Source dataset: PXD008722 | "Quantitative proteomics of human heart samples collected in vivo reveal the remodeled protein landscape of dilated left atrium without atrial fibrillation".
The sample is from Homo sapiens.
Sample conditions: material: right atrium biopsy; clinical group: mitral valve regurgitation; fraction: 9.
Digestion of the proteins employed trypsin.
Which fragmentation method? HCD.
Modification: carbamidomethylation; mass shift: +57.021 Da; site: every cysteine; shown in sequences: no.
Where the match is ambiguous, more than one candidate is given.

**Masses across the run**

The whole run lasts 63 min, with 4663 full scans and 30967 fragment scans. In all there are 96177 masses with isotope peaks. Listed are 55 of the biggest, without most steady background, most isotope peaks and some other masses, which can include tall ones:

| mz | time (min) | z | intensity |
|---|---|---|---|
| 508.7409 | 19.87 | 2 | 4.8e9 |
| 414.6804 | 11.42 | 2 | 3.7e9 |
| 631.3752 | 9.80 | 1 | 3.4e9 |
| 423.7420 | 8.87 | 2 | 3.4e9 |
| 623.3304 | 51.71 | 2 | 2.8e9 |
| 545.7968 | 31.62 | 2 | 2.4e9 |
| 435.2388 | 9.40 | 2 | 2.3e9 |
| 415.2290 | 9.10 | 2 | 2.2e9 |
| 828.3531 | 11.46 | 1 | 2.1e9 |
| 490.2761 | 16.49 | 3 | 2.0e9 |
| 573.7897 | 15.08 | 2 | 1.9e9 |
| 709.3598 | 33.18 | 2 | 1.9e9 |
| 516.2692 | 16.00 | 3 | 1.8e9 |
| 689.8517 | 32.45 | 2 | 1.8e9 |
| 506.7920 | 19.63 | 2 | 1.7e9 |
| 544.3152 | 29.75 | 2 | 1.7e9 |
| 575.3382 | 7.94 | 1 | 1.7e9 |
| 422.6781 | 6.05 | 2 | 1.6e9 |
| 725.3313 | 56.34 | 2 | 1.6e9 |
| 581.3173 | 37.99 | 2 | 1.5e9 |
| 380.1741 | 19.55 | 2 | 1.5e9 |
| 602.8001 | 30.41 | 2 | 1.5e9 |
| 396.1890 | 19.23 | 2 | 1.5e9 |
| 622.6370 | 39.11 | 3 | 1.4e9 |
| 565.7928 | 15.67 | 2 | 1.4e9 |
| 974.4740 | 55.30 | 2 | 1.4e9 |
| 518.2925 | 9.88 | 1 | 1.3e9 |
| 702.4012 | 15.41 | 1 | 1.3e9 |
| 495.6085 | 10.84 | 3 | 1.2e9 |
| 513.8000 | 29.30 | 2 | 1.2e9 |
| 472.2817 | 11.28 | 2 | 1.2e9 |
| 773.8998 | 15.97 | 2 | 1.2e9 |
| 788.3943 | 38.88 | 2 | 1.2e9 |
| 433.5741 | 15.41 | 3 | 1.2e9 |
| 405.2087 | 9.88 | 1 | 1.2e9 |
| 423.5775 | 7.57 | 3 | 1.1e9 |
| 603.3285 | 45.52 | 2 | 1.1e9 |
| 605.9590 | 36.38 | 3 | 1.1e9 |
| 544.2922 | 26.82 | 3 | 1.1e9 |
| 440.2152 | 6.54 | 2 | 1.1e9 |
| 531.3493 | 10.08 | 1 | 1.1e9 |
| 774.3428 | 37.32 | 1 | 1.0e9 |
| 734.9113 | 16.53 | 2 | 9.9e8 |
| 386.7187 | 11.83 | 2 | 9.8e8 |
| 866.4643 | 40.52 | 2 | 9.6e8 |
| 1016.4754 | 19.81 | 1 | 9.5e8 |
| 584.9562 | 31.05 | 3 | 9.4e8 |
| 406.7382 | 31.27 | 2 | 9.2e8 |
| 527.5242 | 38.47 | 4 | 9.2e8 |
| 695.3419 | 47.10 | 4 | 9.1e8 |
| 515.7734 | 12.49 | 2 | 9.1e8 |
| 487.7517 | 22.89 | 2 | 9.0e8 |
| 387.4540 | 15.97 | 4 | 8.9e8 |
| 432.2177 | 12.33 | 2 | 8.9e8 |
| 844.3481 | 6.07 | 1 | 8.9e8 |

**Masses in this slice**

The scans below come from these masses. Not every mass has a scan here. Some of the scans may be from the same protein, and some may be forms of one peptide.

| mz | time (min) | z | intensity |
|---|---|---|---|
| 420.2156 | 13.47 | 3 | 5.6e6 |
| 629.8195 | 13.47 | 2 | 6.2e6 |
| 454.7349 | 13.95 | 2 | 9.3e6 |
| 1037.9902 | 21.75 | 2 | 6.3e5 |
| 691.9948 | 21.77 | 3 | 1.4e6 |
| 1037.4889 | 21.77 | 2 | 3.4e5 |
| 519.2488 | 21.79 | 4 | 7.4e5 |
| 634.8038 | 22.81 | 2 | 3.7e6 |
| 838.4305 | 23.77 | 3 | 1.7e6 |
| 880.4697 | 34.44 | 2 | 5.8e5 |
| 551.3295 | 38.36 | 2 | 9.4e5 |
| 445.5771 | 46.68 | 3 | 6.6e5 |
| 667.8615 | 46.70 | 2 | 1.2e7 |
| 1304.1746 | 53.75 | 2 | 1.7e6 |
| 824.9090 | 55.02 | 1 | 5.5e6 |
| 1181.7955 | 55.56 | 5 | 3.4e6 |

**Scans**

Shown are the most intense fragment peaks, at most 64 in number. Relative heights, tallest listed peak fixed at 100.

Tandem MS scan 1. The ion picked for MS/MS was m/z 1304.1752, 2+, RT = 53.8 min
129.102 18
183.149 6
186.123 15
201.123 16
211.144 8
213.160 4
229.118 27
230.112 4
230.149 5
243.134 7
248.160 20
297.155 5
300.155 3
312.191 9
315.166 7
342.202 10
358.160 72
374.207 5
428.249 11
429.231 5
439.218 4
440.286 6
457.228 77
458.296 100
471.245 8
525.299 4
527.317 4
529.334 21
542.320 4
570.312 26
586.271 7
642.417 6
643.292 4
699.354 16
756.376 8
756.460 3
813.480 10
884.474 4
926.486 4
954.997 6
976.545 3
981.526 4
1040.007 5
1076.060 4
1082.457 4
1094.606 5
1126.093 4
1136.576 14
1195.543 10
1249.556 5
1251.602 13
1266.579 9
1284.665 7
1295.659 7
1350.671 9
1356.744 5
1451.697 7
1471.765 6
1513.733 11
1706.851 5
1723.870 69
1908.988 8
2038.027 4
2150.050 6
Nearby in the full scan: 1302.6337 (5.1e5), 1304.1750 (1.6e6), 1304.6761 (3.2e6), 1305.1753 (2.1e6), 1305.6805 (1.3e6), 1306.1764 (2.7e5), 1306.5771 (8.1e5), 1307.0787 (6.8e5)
Ion assignments: 248.160 is y(2)+ +TK, 458.296 is y(4)+ +PL, 529.334 is y(5)+ +A, 642.417 is y(6)+ +L, 756.460 is y(7)+ +N, 813.480 is y(8)+ +G, 976.545 is y(9)+ +Y, 1136.576 is y(10)+ +C, 1251.602 is y(11)+ +D, 1350.671 is y(12)+ +V, 1513.733 is y(13)+ +Y, 1723.870 is y(15)+ +PI, 926.486 is y(16)++ +K, 1908.988 is y(17)+ +G, 954.997 is y(17)++, 2038.027 is y(18)+ +E, 1076.060 is y(19)++ +L, 229.118 is b(2)+ +DI, 358.160 is b(3)+ +E, 457.228 is b(4)+ +V, 570.312 is b(5)+ +L, 699.354 is b(6)+ +E, 756.376 is b(7)+ +G, 884.474 is b(8)+ +K, 981.526 is b(9)+ +P, 1094.606 is b(10)+ +I, 1356.744 is b(12)+ +YV, 1471.765 is b(13)+ +D, 1040.007 is b(18)++, 2150.050 is b(19)+ +A, 129.102 is y(1)-H2O+, 230.149 is y(2)-H2O+, 440.286 is y(4)-H2O+, 1706.851 is y(15)-NH3+, 439.218 is b(4)-H2O+, 201.123 is a(2)+, 429.231 is a(4)+, 542.320 is a(5)+, 1295.659 is precursor-NH3++, 183.149 is int. PI-CO, 186.123 is int. GK, 211.144 is int. PI, 213.160 is int. VL, 243.134 is int. IE, 297.155 is int. EGK-H2O, 300.155 is int. LEG, 312.191 is int. PLT, 315.166 is int. EGK, 342.202 is int. IEV, 374.207 is int. PIY, 428.249 is int. LEGK, 471.245 is int. EVLE
Match: DIEVLEGKPIYVDCYGNLAPLTK
Match probability: 99%
Lower-ranked matches: -

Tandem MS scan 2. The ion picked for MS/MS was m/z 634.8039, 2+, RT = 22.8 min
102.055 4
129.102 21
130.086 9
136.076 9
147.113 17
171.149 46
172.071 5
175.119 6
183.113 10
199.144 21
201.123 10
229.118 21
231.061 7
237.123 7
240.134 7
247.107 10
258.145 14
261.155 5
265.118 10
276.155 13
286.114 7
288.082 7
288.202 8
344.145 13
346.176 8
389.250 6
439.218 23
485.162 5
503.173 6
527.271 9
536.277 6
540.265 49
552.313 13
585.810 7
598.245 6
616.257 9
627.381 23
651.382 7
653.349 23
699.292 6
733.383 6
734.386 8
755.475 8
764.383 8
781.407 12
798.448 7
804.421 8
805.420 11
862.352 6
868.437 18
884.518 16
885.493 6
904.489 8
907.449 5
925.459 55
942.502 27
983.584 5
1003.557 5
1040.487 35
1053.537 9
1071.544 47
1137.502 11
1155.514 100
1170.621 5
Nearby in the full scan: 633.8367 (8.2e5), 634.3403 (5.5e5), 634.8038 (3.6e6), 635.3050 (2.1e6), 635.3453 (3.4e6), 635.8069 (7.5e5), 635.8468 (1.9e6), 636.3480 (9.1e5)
Ion assignments: 147.113 is y(1)+ +K, 276.155 is y(2)+ +E, 439.218 is y(3)+ +Y, 540.265 is y(4)+ +T, 653.349 is y(5)+ +I, 781.407 is y(6)+ +Q, 868.437 is y(7)+ +S, 925.459 is y(8)+ +G, 1040.487 is y(9)+ +D, 1155.514 is y(10)+ +N[Deamidated], 229.118 is b(2)+ +LN[Deamidated], 344.145 is b(3)+ +D, 616.257 is b(6)+ +GSQ, 129.102 is y(1)-H2O+, 130.086 is y(1)-NH3+, 258.145 is y(2)-H2O+, 764.383 is y(6)-NH3+, 907.449 is y(8)-H2O+, 1137.502 is y(10)-H2O+, 598.245 is b(6)-H2O+, 201.123 is a(2)+, 231.061 is int. N[Deamidated]D, 237.123 is int. TY-CO, 247.107 is int. TY-H2O, 265.118 is int. TY, 288.082 is int. N[Deamidated]DG, 102.055 is Imm-E, 136.076 is Imm-Y
Match: LN[Deamidated]DGSQITYEK
Match probability: 99%
Lower-ranked matches: -

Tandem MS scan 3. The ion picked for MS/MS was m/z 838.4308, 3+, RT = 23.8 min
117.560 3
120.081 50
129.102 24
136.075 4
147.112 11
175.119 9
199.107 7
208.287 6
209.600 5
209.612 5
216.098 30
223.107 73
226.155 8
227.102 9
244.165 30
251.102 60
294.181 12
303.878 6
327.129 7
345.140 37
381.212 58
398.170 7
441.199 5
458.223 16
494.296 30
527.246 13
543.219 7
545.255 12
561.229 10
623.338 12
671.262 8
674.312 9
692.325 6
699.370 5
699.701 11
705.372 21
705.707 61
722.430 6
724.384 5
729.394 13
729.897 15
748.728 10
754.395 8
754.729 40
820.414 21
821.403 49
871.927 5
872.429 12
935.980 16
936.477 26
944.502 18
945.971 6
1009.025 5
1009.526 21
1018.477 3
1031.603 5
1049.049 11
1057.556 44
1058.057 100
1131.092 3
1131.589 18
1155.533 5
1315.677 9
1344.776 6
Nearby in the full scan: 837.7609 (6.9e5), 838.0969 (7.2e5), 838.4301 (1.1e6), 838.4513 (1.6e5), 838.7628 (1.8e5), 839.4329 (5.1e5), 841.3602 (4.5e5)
Ion assignments: 147.112 is y(1)+ +K, 244.165 is y(2)+ +P, 1031.603 is y(9)+, 1344.776 is y(12)+ +GKQ, 722.430 is y(13)++ +V, 944.502 is y(17)++, 1009.025 is y(18)++ +E, 1057.556 is y(19)++ +P, 705.372 is y(19)+++, 1131.092 is y(20)++ +F, 754.395 is y(20)+++, 251.102 is b(2)+ +SY, 398.170 is b(3)+ +F, 129.102 is y(1)-H2O+, 226.155 is y(2)-H2O+, 1049.049 is y(19)-NH3++, 223.107 is a(2)+, 327.129 is int. ESQ-H2O, 345.140 is int. ESQ, 671.262 is int. PESQND, 120.081 is Imm-F, 136.075 is Imm-Y, 705.707 is y(19)+++ iso1, 754.729 is y(20)+++ iso1, 1009.526 is y(18)++ iso1, 1058.057 is y(19)++ iso1, 1131.589 is y(20)++ iso1
Match: SYFPESQNDVGKQSTKETLKPK with an M+2 precursor
Match probability: 90%
Lower-ranked matches: -

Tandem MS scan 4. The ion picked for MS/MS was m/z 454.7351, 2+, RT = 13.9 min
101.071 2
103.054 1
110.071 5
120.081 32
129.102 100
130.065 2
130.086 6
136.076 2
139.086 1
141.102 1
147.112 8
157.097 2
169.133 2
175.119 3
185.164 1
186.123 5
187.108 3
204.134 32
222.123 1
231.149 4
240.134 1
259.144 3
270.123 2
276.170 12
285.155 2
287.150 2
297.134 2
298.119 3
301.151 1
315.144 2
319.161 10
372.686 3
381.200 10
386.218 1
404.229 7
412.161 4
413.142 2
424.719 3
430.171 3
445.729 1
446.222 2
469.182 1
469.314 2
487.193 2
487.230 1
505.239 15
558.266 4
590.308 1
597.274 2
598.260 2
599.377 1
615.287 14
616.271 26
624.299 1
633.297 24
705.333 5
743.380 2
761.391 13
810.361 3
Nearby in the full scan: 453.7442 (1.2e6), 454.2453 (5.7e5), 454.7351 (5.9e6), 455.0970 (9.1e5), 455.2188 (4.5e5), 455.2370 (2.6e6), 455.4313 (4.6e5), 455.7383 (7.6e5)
Ion assignments: 147.112 is y(1)+ +K, 204.134 is y(2)+ +G, 319.161 is y(3)+ +N[Deamidated], 505.239 is y(4)+ +W, 633.297 is y(5)+ +Q, 761.391 is y(6)+ +K, 381.200 is y(6)++, 276.170 is b(2)+ +FK, 404.229 is b(3)+ +Q, 590.308 is b(4)+ +W, 705.333 is b(5)+ +N[Deamidated], 129.102 is y(1)-H2O+, 130.086 is y(1)-NH3+, 186.123 is y(2)-H2O+, 187.108 is y(2)-NH3+, 301.151 is y(3)-H2O+, 487.230 is y(4)-H2O+, 616.271 is y(5)-NH3+, 372.686 is y(6)-NH3++, 259.144 is b(2)-NH3+, 386.218 is b(3)-H2O+, 445.729 is precursor-H2O++, 446.222 is precursor-NH3++, 287.150 is int. QW-CO, 315.144 is int. QW, 430.171 is int. QWN[Deamidated], 487.193 is int. QWN[Deamidated]G, 558.266 is int. KQWN[Deamidated], 101.071 is Imm-Q, 120.081 is Imm-F
Match: FKQWN[Deamidated]GK
Match probability: 99%
Lower-ranked matches: -

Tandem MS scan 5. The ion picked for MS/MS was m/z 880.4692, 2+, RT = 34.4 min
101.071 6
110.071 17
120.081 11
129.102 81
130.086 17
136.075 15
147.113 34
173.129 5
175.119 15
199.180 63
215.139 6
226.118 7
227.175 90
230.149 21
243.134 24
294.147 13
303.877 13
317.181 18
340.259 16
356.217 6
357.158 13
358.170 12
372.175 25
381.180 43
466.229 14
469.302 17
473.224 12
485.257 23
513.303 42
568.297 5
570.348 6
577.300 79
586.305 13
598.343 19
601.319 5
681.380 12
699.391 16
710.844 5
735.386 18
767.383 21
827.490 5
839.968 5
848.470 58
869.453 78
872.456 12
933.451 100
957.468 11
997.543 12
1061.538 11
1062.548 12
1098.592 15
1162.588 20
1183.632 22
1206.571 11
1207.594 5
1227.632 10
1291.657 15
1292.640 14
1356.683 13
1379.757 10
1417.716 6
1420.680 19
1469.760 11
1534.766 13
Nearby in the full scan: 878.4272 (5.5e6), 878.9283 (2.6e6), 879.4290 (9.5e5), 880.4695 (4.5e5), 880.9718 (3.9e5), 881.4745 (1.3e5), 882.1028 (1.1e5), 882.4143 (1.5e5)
Ion assignments: 147.113 is y(1)+ +K, 294.147 is y(2)+ +M[Oxidation], 381.180 is y(3)+ +S, 577.300 is y(5)+ +PV, 933.451 is y(8)+ +PCV, 1061.538 is y(9)+ +K, 1162.588 is y(10)+ +T, 1420.680 is y(12)+ +EE, 710.844 is y(12)++, 767.383 is y(13)++ +I, 227.175 is b(2)+ +LI, 340.259 is b(3)+ +I, 469.302 is b(4)+ +E, 598.343 is b(5)+ +E, 699.391 is b(6)+ +T, 827.490 is b(7)+ +K, 1183.632 is b(10)+ +PCV, 1379.757 is b(12)+ +PV, 129.102 is y(1)-H2O+, 130.086 is y(1)-NH3+, 230.149 is y(2)-CH4SO+, 317.181 is y(3)-CH4SO+, 513.303 is y(5)-CH4SO+, 869.453 is y(8)-CH4SO+, 997.543 is y(9)-CH4SO+, 1098.592 is y(10)-CH4SO+, 1227.632 is y(11)-CH4SO+, 1356.683 is y(12)-CH4SO+, 1469.760 is y(13)-CH4SO+, 735.386 is y(13)-CH4SO++, 681.380 is b(6)-H2O+, 199.180 is a(2)+, 570.348 is a(5)+, 848.470 is precursor-CH4SO++, 215.139 is int. IE-CO, 243.134 is int. IE, 356.217 is int. IIE, 357.158 is int. PCV, 372.175 is int. IEE, 473.224 is int. IEET, 485.257 is int. IIEE, 1062.548 is y(9)+ iso1
Match: LIIEETKPCVPVSM[Oxidation]K
Match probability: 99%
Lower-ranked matches: -

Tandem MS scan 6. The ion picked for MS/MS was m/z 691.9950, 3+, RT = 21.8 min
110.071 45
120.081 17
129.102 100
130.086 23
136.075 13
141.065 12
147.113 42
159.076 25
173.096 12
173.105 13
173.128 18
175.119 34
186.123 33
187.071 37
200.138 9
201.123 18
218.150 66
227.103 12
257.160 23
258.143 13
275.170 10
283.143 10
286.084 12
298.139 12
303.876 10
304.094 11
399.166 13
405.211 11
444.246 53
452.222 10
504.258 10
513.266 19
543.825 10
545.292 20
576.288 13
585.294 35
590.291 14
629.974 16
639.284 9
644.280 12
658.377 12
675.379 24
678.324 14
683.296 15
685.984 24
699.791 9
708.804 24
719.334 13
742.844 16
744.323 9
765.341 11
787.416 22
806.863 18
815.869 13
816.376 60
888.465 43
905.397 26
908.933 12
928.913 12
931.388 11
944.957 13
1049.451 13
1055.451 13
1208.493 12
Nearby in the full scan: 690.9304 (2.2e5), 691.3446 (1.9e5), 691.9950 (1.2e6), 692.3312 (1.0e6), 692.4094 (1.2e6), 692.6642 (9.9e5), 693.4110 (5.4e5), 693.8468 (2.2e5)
Ion assignments: 147.113 is y(1)+ +K, 218.150 is y(2)+ +A, 444.246 is y(4)+ +PE, 545.292 is y(5)+ +T, 658.377 is y(6)+ +I, 787.416 is y(7)+ +E, 888.465 is y(8)+ +T, 513.266 is y(9)++ +H, 585.294 is y(11)++ +GS, 678.324 is y(13)++ +AN[Deamidated], 742.844 is y(14)++ +E, 816.376 is y(15)++ +F, 908.933 is y(17)++ +GK, 629.974 is y(18)+++ +A, 187.071 is b(2)+ +GE, 590.291 is b(6)+, 719.334 is b(7)+ +E, 905.397 is b(9)+ +AN[Deamidated], 1049.451 is b(11)+ +GS, 644.280 is b(13)++ +HT, 708.804 is b(14)++ +E, 765.341 is b(15)++ +I, 815.869 is b(16)++ +T, 928.913 is b(18)++ +PE, 129.102 is y(1)-H2O+, 130.086 is y(1)-NH3+, 200.138 is y(2)-H2O+, 201.123 is y(2)-NH3+, 504.258 is y(9)-H2O++, 576.288 is y(11)-H2O++, 699.791 is b(14)-H2O++, 806.863 is b(16)-H2O++, 159.076 is a(2)+, 685.984 is precursor-H2O+++, 186.123 is int. GK, 227.103 is int. PE, 257.160 is int. AGK, 298.139 is int. PEA, 405.211 is int. KFE, 110.071 is Imm-H, 120.081 is Imm-F
Match: GEAGKFEAN[Deamidated]GSHTEITPEAK
Match probability: 98%
Lower-ranked matches: -

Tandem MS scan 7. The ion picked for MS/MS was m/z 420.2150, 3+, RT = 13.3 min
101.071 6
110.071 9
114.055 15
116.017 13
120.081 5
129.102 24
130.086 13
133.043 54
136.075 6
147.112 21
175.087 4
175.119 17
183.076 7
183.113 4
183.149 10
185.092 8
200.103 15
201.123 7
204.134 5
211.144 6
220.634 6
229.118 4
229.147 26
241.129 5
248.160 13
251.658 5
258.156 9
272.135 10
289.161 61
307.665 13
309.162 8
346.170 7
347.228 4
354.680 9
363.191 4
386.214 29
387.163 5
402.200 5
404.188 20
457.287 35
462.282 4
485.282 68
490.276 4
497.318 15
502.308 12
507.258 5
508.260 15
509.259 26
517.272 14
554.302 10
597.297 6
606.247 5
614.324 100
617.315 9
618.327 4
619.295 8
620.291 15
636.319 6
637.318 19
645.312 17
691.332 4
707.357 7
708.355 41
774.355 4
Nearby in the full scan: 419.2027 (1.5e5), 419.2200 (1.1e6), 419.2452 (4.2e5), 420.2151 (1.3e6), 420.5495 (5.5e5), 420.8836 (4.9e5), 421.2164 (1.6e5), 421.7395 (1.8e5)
Ion assignments: 175.119 is y(1)+ +R, 289.161 is y(2)+ +N, 404.188 is y(3)+ +D, 517.272 is y(4)+ +L, 614.324 is y(5)+ +P, 307.665 is y(5)++, 774.355 is y(6)+ +C, 258.156 is b(2)+ +TR, 386.214 is b(3)+ +Q, 485.282 is b(4)+ +V, 645.312 is b(5)+ +C, 272.135 is y(2)-NH3+, 387.163 is y(3)-NH3+, 597.297 is y(5)-NH3+, 241.129 is b(2)-NH3+, 457.287 is a(4)+, 617.315 is a(5)+, 183.149 is int. PL-CO, 201.123 is int. LD-CO, 211.144 is int. PL, 229.118 is int. LD, 101.071 is Imm-Q, 133.043 is Imm-C(cam)
Match: TRQVCPLDNR
Match probability: 99%
Lower-ranked matches: -

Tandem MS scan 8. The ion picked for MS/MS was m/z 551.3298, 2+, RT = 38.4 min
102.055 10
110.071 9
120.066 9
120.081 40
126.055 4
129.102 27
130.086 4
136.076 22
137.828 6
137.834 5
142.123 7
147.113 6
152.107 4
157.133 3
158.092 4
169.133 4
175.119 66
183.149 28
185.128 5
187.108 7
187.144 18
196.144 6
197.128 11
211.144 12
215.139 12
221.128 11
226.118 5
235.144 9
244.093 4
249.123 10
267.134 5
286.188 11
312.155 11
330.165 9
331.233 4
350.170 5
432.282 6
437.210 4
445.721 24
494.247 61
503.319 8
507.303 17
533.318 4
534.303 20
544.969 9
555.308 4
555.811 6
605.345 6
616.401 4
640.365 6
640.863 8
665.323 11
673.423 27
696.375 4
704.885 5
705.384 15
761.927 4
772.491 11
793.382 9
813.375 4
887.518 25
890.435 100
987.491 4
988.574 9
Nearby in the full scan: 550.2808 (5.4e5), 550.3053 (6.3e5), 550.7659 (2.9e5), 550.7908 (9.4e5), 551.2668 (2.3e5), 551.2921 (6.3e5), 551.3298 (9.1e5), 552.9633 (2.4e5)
Ion assignments: 147.113 is y(1)+ +K, 331.233 is y(3)+ +LA, 432.282 is y(4)+ +T, 503.319 is y(5)+ +A, 616.401 is y(6)+ +I, 673.423 is y(7)+ +G, 772.491 is y(8)+ +V, 887.518 is y(9)+ +D, 988.574 is y(10)+ +T, 215.139 is b(2)+ +LT, 330.165 is b(3)+ +D, 129.102 is y(1)-H2O+, 130.086 is y(1)-NH3+, 197.128 is b(2)-H2O+, 312.155 is b(3)-H2O+, 187.144 is a(2)+
Match: LTDVGIATLAK
Match probability: 99%
Lower-ranked matches: -
Probably mixed in: LPPQDFLDR [z=2] - 175.119 is y(1)+, 211.144 is b(2)+, 665.323 is y(5)+, 793.382 is y(6)+, 890.435 is y(7)+, 987.491 is y(8)+

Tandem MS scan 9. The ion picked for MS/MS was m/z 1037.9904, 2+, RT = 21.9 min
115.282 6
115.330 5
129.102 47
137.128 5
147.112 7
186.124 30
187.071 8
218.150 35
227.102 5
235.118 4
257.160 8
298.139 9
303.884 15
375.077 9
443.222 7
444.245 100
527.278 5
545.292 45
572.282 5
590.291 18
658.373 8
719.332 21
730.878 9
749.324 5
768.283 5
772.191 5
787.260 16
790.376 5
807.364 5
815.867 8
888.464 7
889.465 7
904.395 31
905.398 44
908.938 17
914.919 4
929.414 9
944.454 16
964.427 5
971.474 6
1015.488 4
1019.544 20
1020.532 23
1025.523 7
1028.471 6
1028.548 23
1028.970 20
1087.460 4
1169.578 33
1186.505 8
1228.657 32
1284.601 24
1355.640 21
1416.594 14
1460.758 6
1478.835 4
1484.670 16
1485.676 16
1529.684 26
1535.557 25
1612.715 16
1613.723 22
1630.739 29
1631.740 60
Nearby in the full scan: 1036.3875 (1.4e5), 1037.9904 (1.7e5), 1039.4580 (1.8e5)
Ion assignments: 147.112 is y(1)+ +K, 218.150 is y(2)+ +A, 444.245 is y(4)+ +PE, 545.292 is y(5)+ +T, 658.373 is y(6)+ +I, 888.464 is y(8)+ +TE, 1025.523 is y(9)+ +H, 1169.578 is y(11)+ +GS, 1284.601 is y(12)+ +N[Deamidated], 1355.640 is y(13)+ +A, 1484.670 is y(14)+ +E, 1631.740 is y(15)+ +F, 908.938 is y(17)++ +GK, 944.454 is y(18)++ +A, 187.071 is b(2)+ +GE, 443.222 is b(5)+ +AGK, 590.291 is b(6)+ +F, 719.332 is b(7)+ +E, 790.376 is b(8)+ +A, 905.398 is b(9)+ +N[Deamidated], 1186.505 is b(12)+ +GSH, 1416.594 is b(14)+ +TE, 1529.684 is b(15)+ +I, 1630.739 is b(16)+ +T, 815.867 is b(16)++, 964.427 is b(19)++ +PEA, 129.102 is y(1)-H2O+, 527.278 is y(5)-H2O+, 572.282 is b(6)-H2O+, 1612.715 is b(16)-H2O+, 1613.723 is b(16)-NH3+, 807.364 is b(16)-NH3++, 1028.471 is precursor-H2O++, 1028.970 is precursor-NH3++, 186.124 is int. GK, 227.102 is int. PE, 257.160 is int. AGK, 298.139 is int. PEA, 889.465 is y(8)+ iso1, 1485.676 is y(14)+ iso1
Match: GEAGKFEAN[Deamidated]GSHTEITPEAK with an M+1 precursor
Match probability: 90%
Lower-ranked matches: -

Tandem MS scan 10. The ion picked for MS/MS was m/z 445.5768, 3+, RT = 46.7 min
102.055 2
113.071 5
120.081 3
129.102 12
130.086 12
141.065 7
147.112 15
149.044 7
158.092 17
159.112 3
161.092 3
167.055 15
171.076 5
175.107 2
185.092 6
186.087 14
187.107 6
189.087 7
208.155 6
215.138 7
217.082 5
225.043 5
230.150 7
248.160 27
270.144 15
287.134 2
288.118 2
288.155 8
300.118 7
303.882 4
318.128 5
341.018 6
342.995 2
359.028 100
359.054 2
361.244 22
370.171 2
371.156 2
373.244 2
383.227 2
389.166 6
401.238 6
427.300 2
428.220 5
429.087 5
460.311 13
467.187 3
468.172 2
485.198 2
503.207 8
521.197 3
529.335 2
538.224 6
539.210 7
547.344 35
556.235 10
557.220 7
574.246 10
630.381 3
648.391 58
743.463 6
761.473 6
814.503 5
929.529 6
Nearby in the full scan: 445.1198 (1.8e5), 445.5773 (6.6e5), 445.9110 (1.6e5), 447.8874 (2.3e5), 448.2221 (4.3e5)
Ion assignments: 147.112 is y(1)+ +K, 248.160 is y(2)+ +T, 361.244 is y(3)+ +L, 460.311 is y(4)+ +V, 547.344 is y(5)+ +S, 648.391 is y(6)+ +T, 761.473 is y(7)+ +L, 186.087 is b(2)+ +NA, 287.134 is b(3)+ +T, 503.207 is b(5)+ +TD, 574.246 is b(6)+ +A, 129.102 is y(1)-H2O+, 130.086 is y(1)-NH3+, 230.150 is y(2)-H2O+, 529.335 is y(5)-H2O+, 630.381 is y(6)-H2O+, 743.463 is y(7)-H2O+, 814.503 is y(8)-H2O+, 929.529 is y(9)-H2O+, 370.171 is b(4)-H2O+, 371.156 is b(4)-NH3+, 485.198 is b(5)-H2O+, 556.235 is b(6)-H2O+, 557.220 is b(6)-NH3+, 158.092 is a(2)+, 159.112 is int. SV-CO, 161.092 is int. TS-CO, 171.076 is int. TS-H2O, 187.107 is int. SV, 189.087 is int. TS, 215.138 is int. LT, 217.082 is int. TD, 270.144 is int. TSV-H2O, 288.118 is int. TDA, 288.155 is int. TSV, 300.118 is int. TTD-H2O, 318.128 is int. TTD, 389.166 is int. ATTD, 401.238 is int. LTSV
Match: NATTDALTSVLTK
Match probability: 99%
Lower-ranked matches: -

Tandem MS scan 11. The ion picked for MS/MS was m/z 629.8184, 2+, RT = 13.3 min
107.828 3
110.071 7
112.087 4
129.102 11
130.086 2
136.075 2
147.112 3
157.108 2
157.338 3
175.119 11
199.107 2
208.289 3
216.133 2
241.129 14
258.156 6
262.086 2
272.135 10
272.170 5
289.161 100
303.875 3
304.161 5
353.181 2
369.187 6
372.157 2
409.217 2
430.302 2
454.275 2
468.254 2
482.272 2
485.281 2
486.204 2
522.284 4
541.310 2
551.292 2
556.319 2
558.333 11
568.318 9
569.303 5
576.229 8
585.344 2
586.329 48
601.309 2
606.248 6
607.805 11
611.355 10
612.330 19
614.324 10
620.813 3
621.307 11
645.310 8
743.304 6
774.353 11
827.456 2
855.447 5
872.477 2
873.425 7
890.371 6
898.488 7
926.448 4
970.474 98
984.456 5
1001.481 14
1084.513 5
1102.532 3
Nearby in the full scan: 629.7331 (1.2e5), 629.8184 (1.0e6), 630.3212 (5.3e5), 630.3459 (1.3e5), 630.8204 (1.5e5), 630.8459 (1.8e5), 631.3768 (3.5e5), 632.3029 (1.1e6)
The same neutral mass as scan 7, at another charge and at about the same time. The peaks in common include scan 7's b(2)+, b(4)+, b(5)+, y(1)+, y(2)+, y(5)+ and y(6)+.
Ion assignments: 175.119 is y(1)+ +R, 289.161 is y(2)+ +N, 614.324 is y(5)+ +PLD, 774.353 is y(6)+ +C, 873.425 is y(7)+ +V, 1001.481 is y(8)+ +Q, 258.156 is b(2)+ +TR, 485.281 is b(4)+ +QV, 645.310 is b(5)+ +C, 855.447 is b(7)+ +PL, 970.474 is b(8)+ +D, 1084.513 is b(9)+ +N, 157.108 is y(1)-H2O+, 272.135 is y(2)-NH3+, 984.456 is y(8)-NH3+, 241.129 is b(2)-NH3+, 369.187 is b(3)-NH3+, 468.254 is b(4)-NH3+, 827.456 is a(7)+, 620.813 is precursor-H2O++, 621.307 is precursor-NH3++, 486.204 is int. CPLD, 112.087 is Imm-R-NH3
Match: TRQVCPLDNR
Match probability: 99%
Lower-ranked matches: -

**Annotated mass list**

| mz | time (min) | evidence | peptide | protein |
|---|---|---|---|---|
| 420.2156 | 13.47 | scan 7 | TRQVCPLDNR | RBX1 |
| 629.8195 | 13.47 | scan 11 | TRQVCPLDNR | RBX1 |
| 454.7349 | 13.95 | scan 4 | FKQWN[Deamidated]GK | AIFM1 |
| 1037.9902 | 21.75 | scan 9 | GEAGKFEAN[Deamidated]GSHTEITPEAK with an M+1 precursor | ANK3 |
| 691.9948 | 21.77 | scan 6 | GEAGKFEAN[Deamidated]GSHTEITPEAK | ANK3 |
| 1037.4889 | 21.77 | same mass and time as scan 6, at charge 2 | GEAGKFEAN[Deamidated]GSHTEITPEAK | ANK3 |
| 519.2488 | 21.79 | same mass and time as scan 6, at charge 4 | GEAGKFEAN[Deamidated]GSHTEITPEAK | ANK3 |
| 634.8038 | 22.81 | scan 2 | LN[Deamidated]DGSQITYEK | AIFM1 |
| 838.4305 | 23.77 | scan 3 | SYFPESQNDVGKQSTKETLKPK with an M+2 precursor | ANK3 |
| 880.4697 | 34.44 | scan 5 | LIIEETKPCVPVSM[Oxidation]K | ANK3 |
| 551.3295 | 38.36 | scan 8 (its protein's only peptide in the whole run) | LTDVGIATLAK | ALPK2 (rests on one peptide) |
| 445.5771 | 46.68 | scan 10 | NATTDALTSVLTK | ANK3 |
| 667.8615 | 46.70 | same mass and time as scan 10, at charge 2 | NATTDALTSVLTK | ANK3 |
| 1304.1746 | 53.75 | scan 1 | DIEVLEGKPIYVDCYGNLAPLTK | ANK3 |
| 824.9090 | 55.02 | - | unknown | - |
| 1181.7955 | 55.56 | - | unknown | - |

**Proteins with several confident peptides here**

- Scans 1, 3, 5, 6, 9 and 10: 5 peptides of Ankyrin-3 (ANK3, Q12955). These scans cover residues 1356-1378, 4148-4160, 4243-4262, 4265-4286 and 4313-4327 of its 4377 residues.
- Scans 2 and 4: 2 peptides of Apoptosis-inducing factor 1, mitochondrial (AIFM1, O95831). These scans cover residues 193-199 and 245-255 of its 613 residues.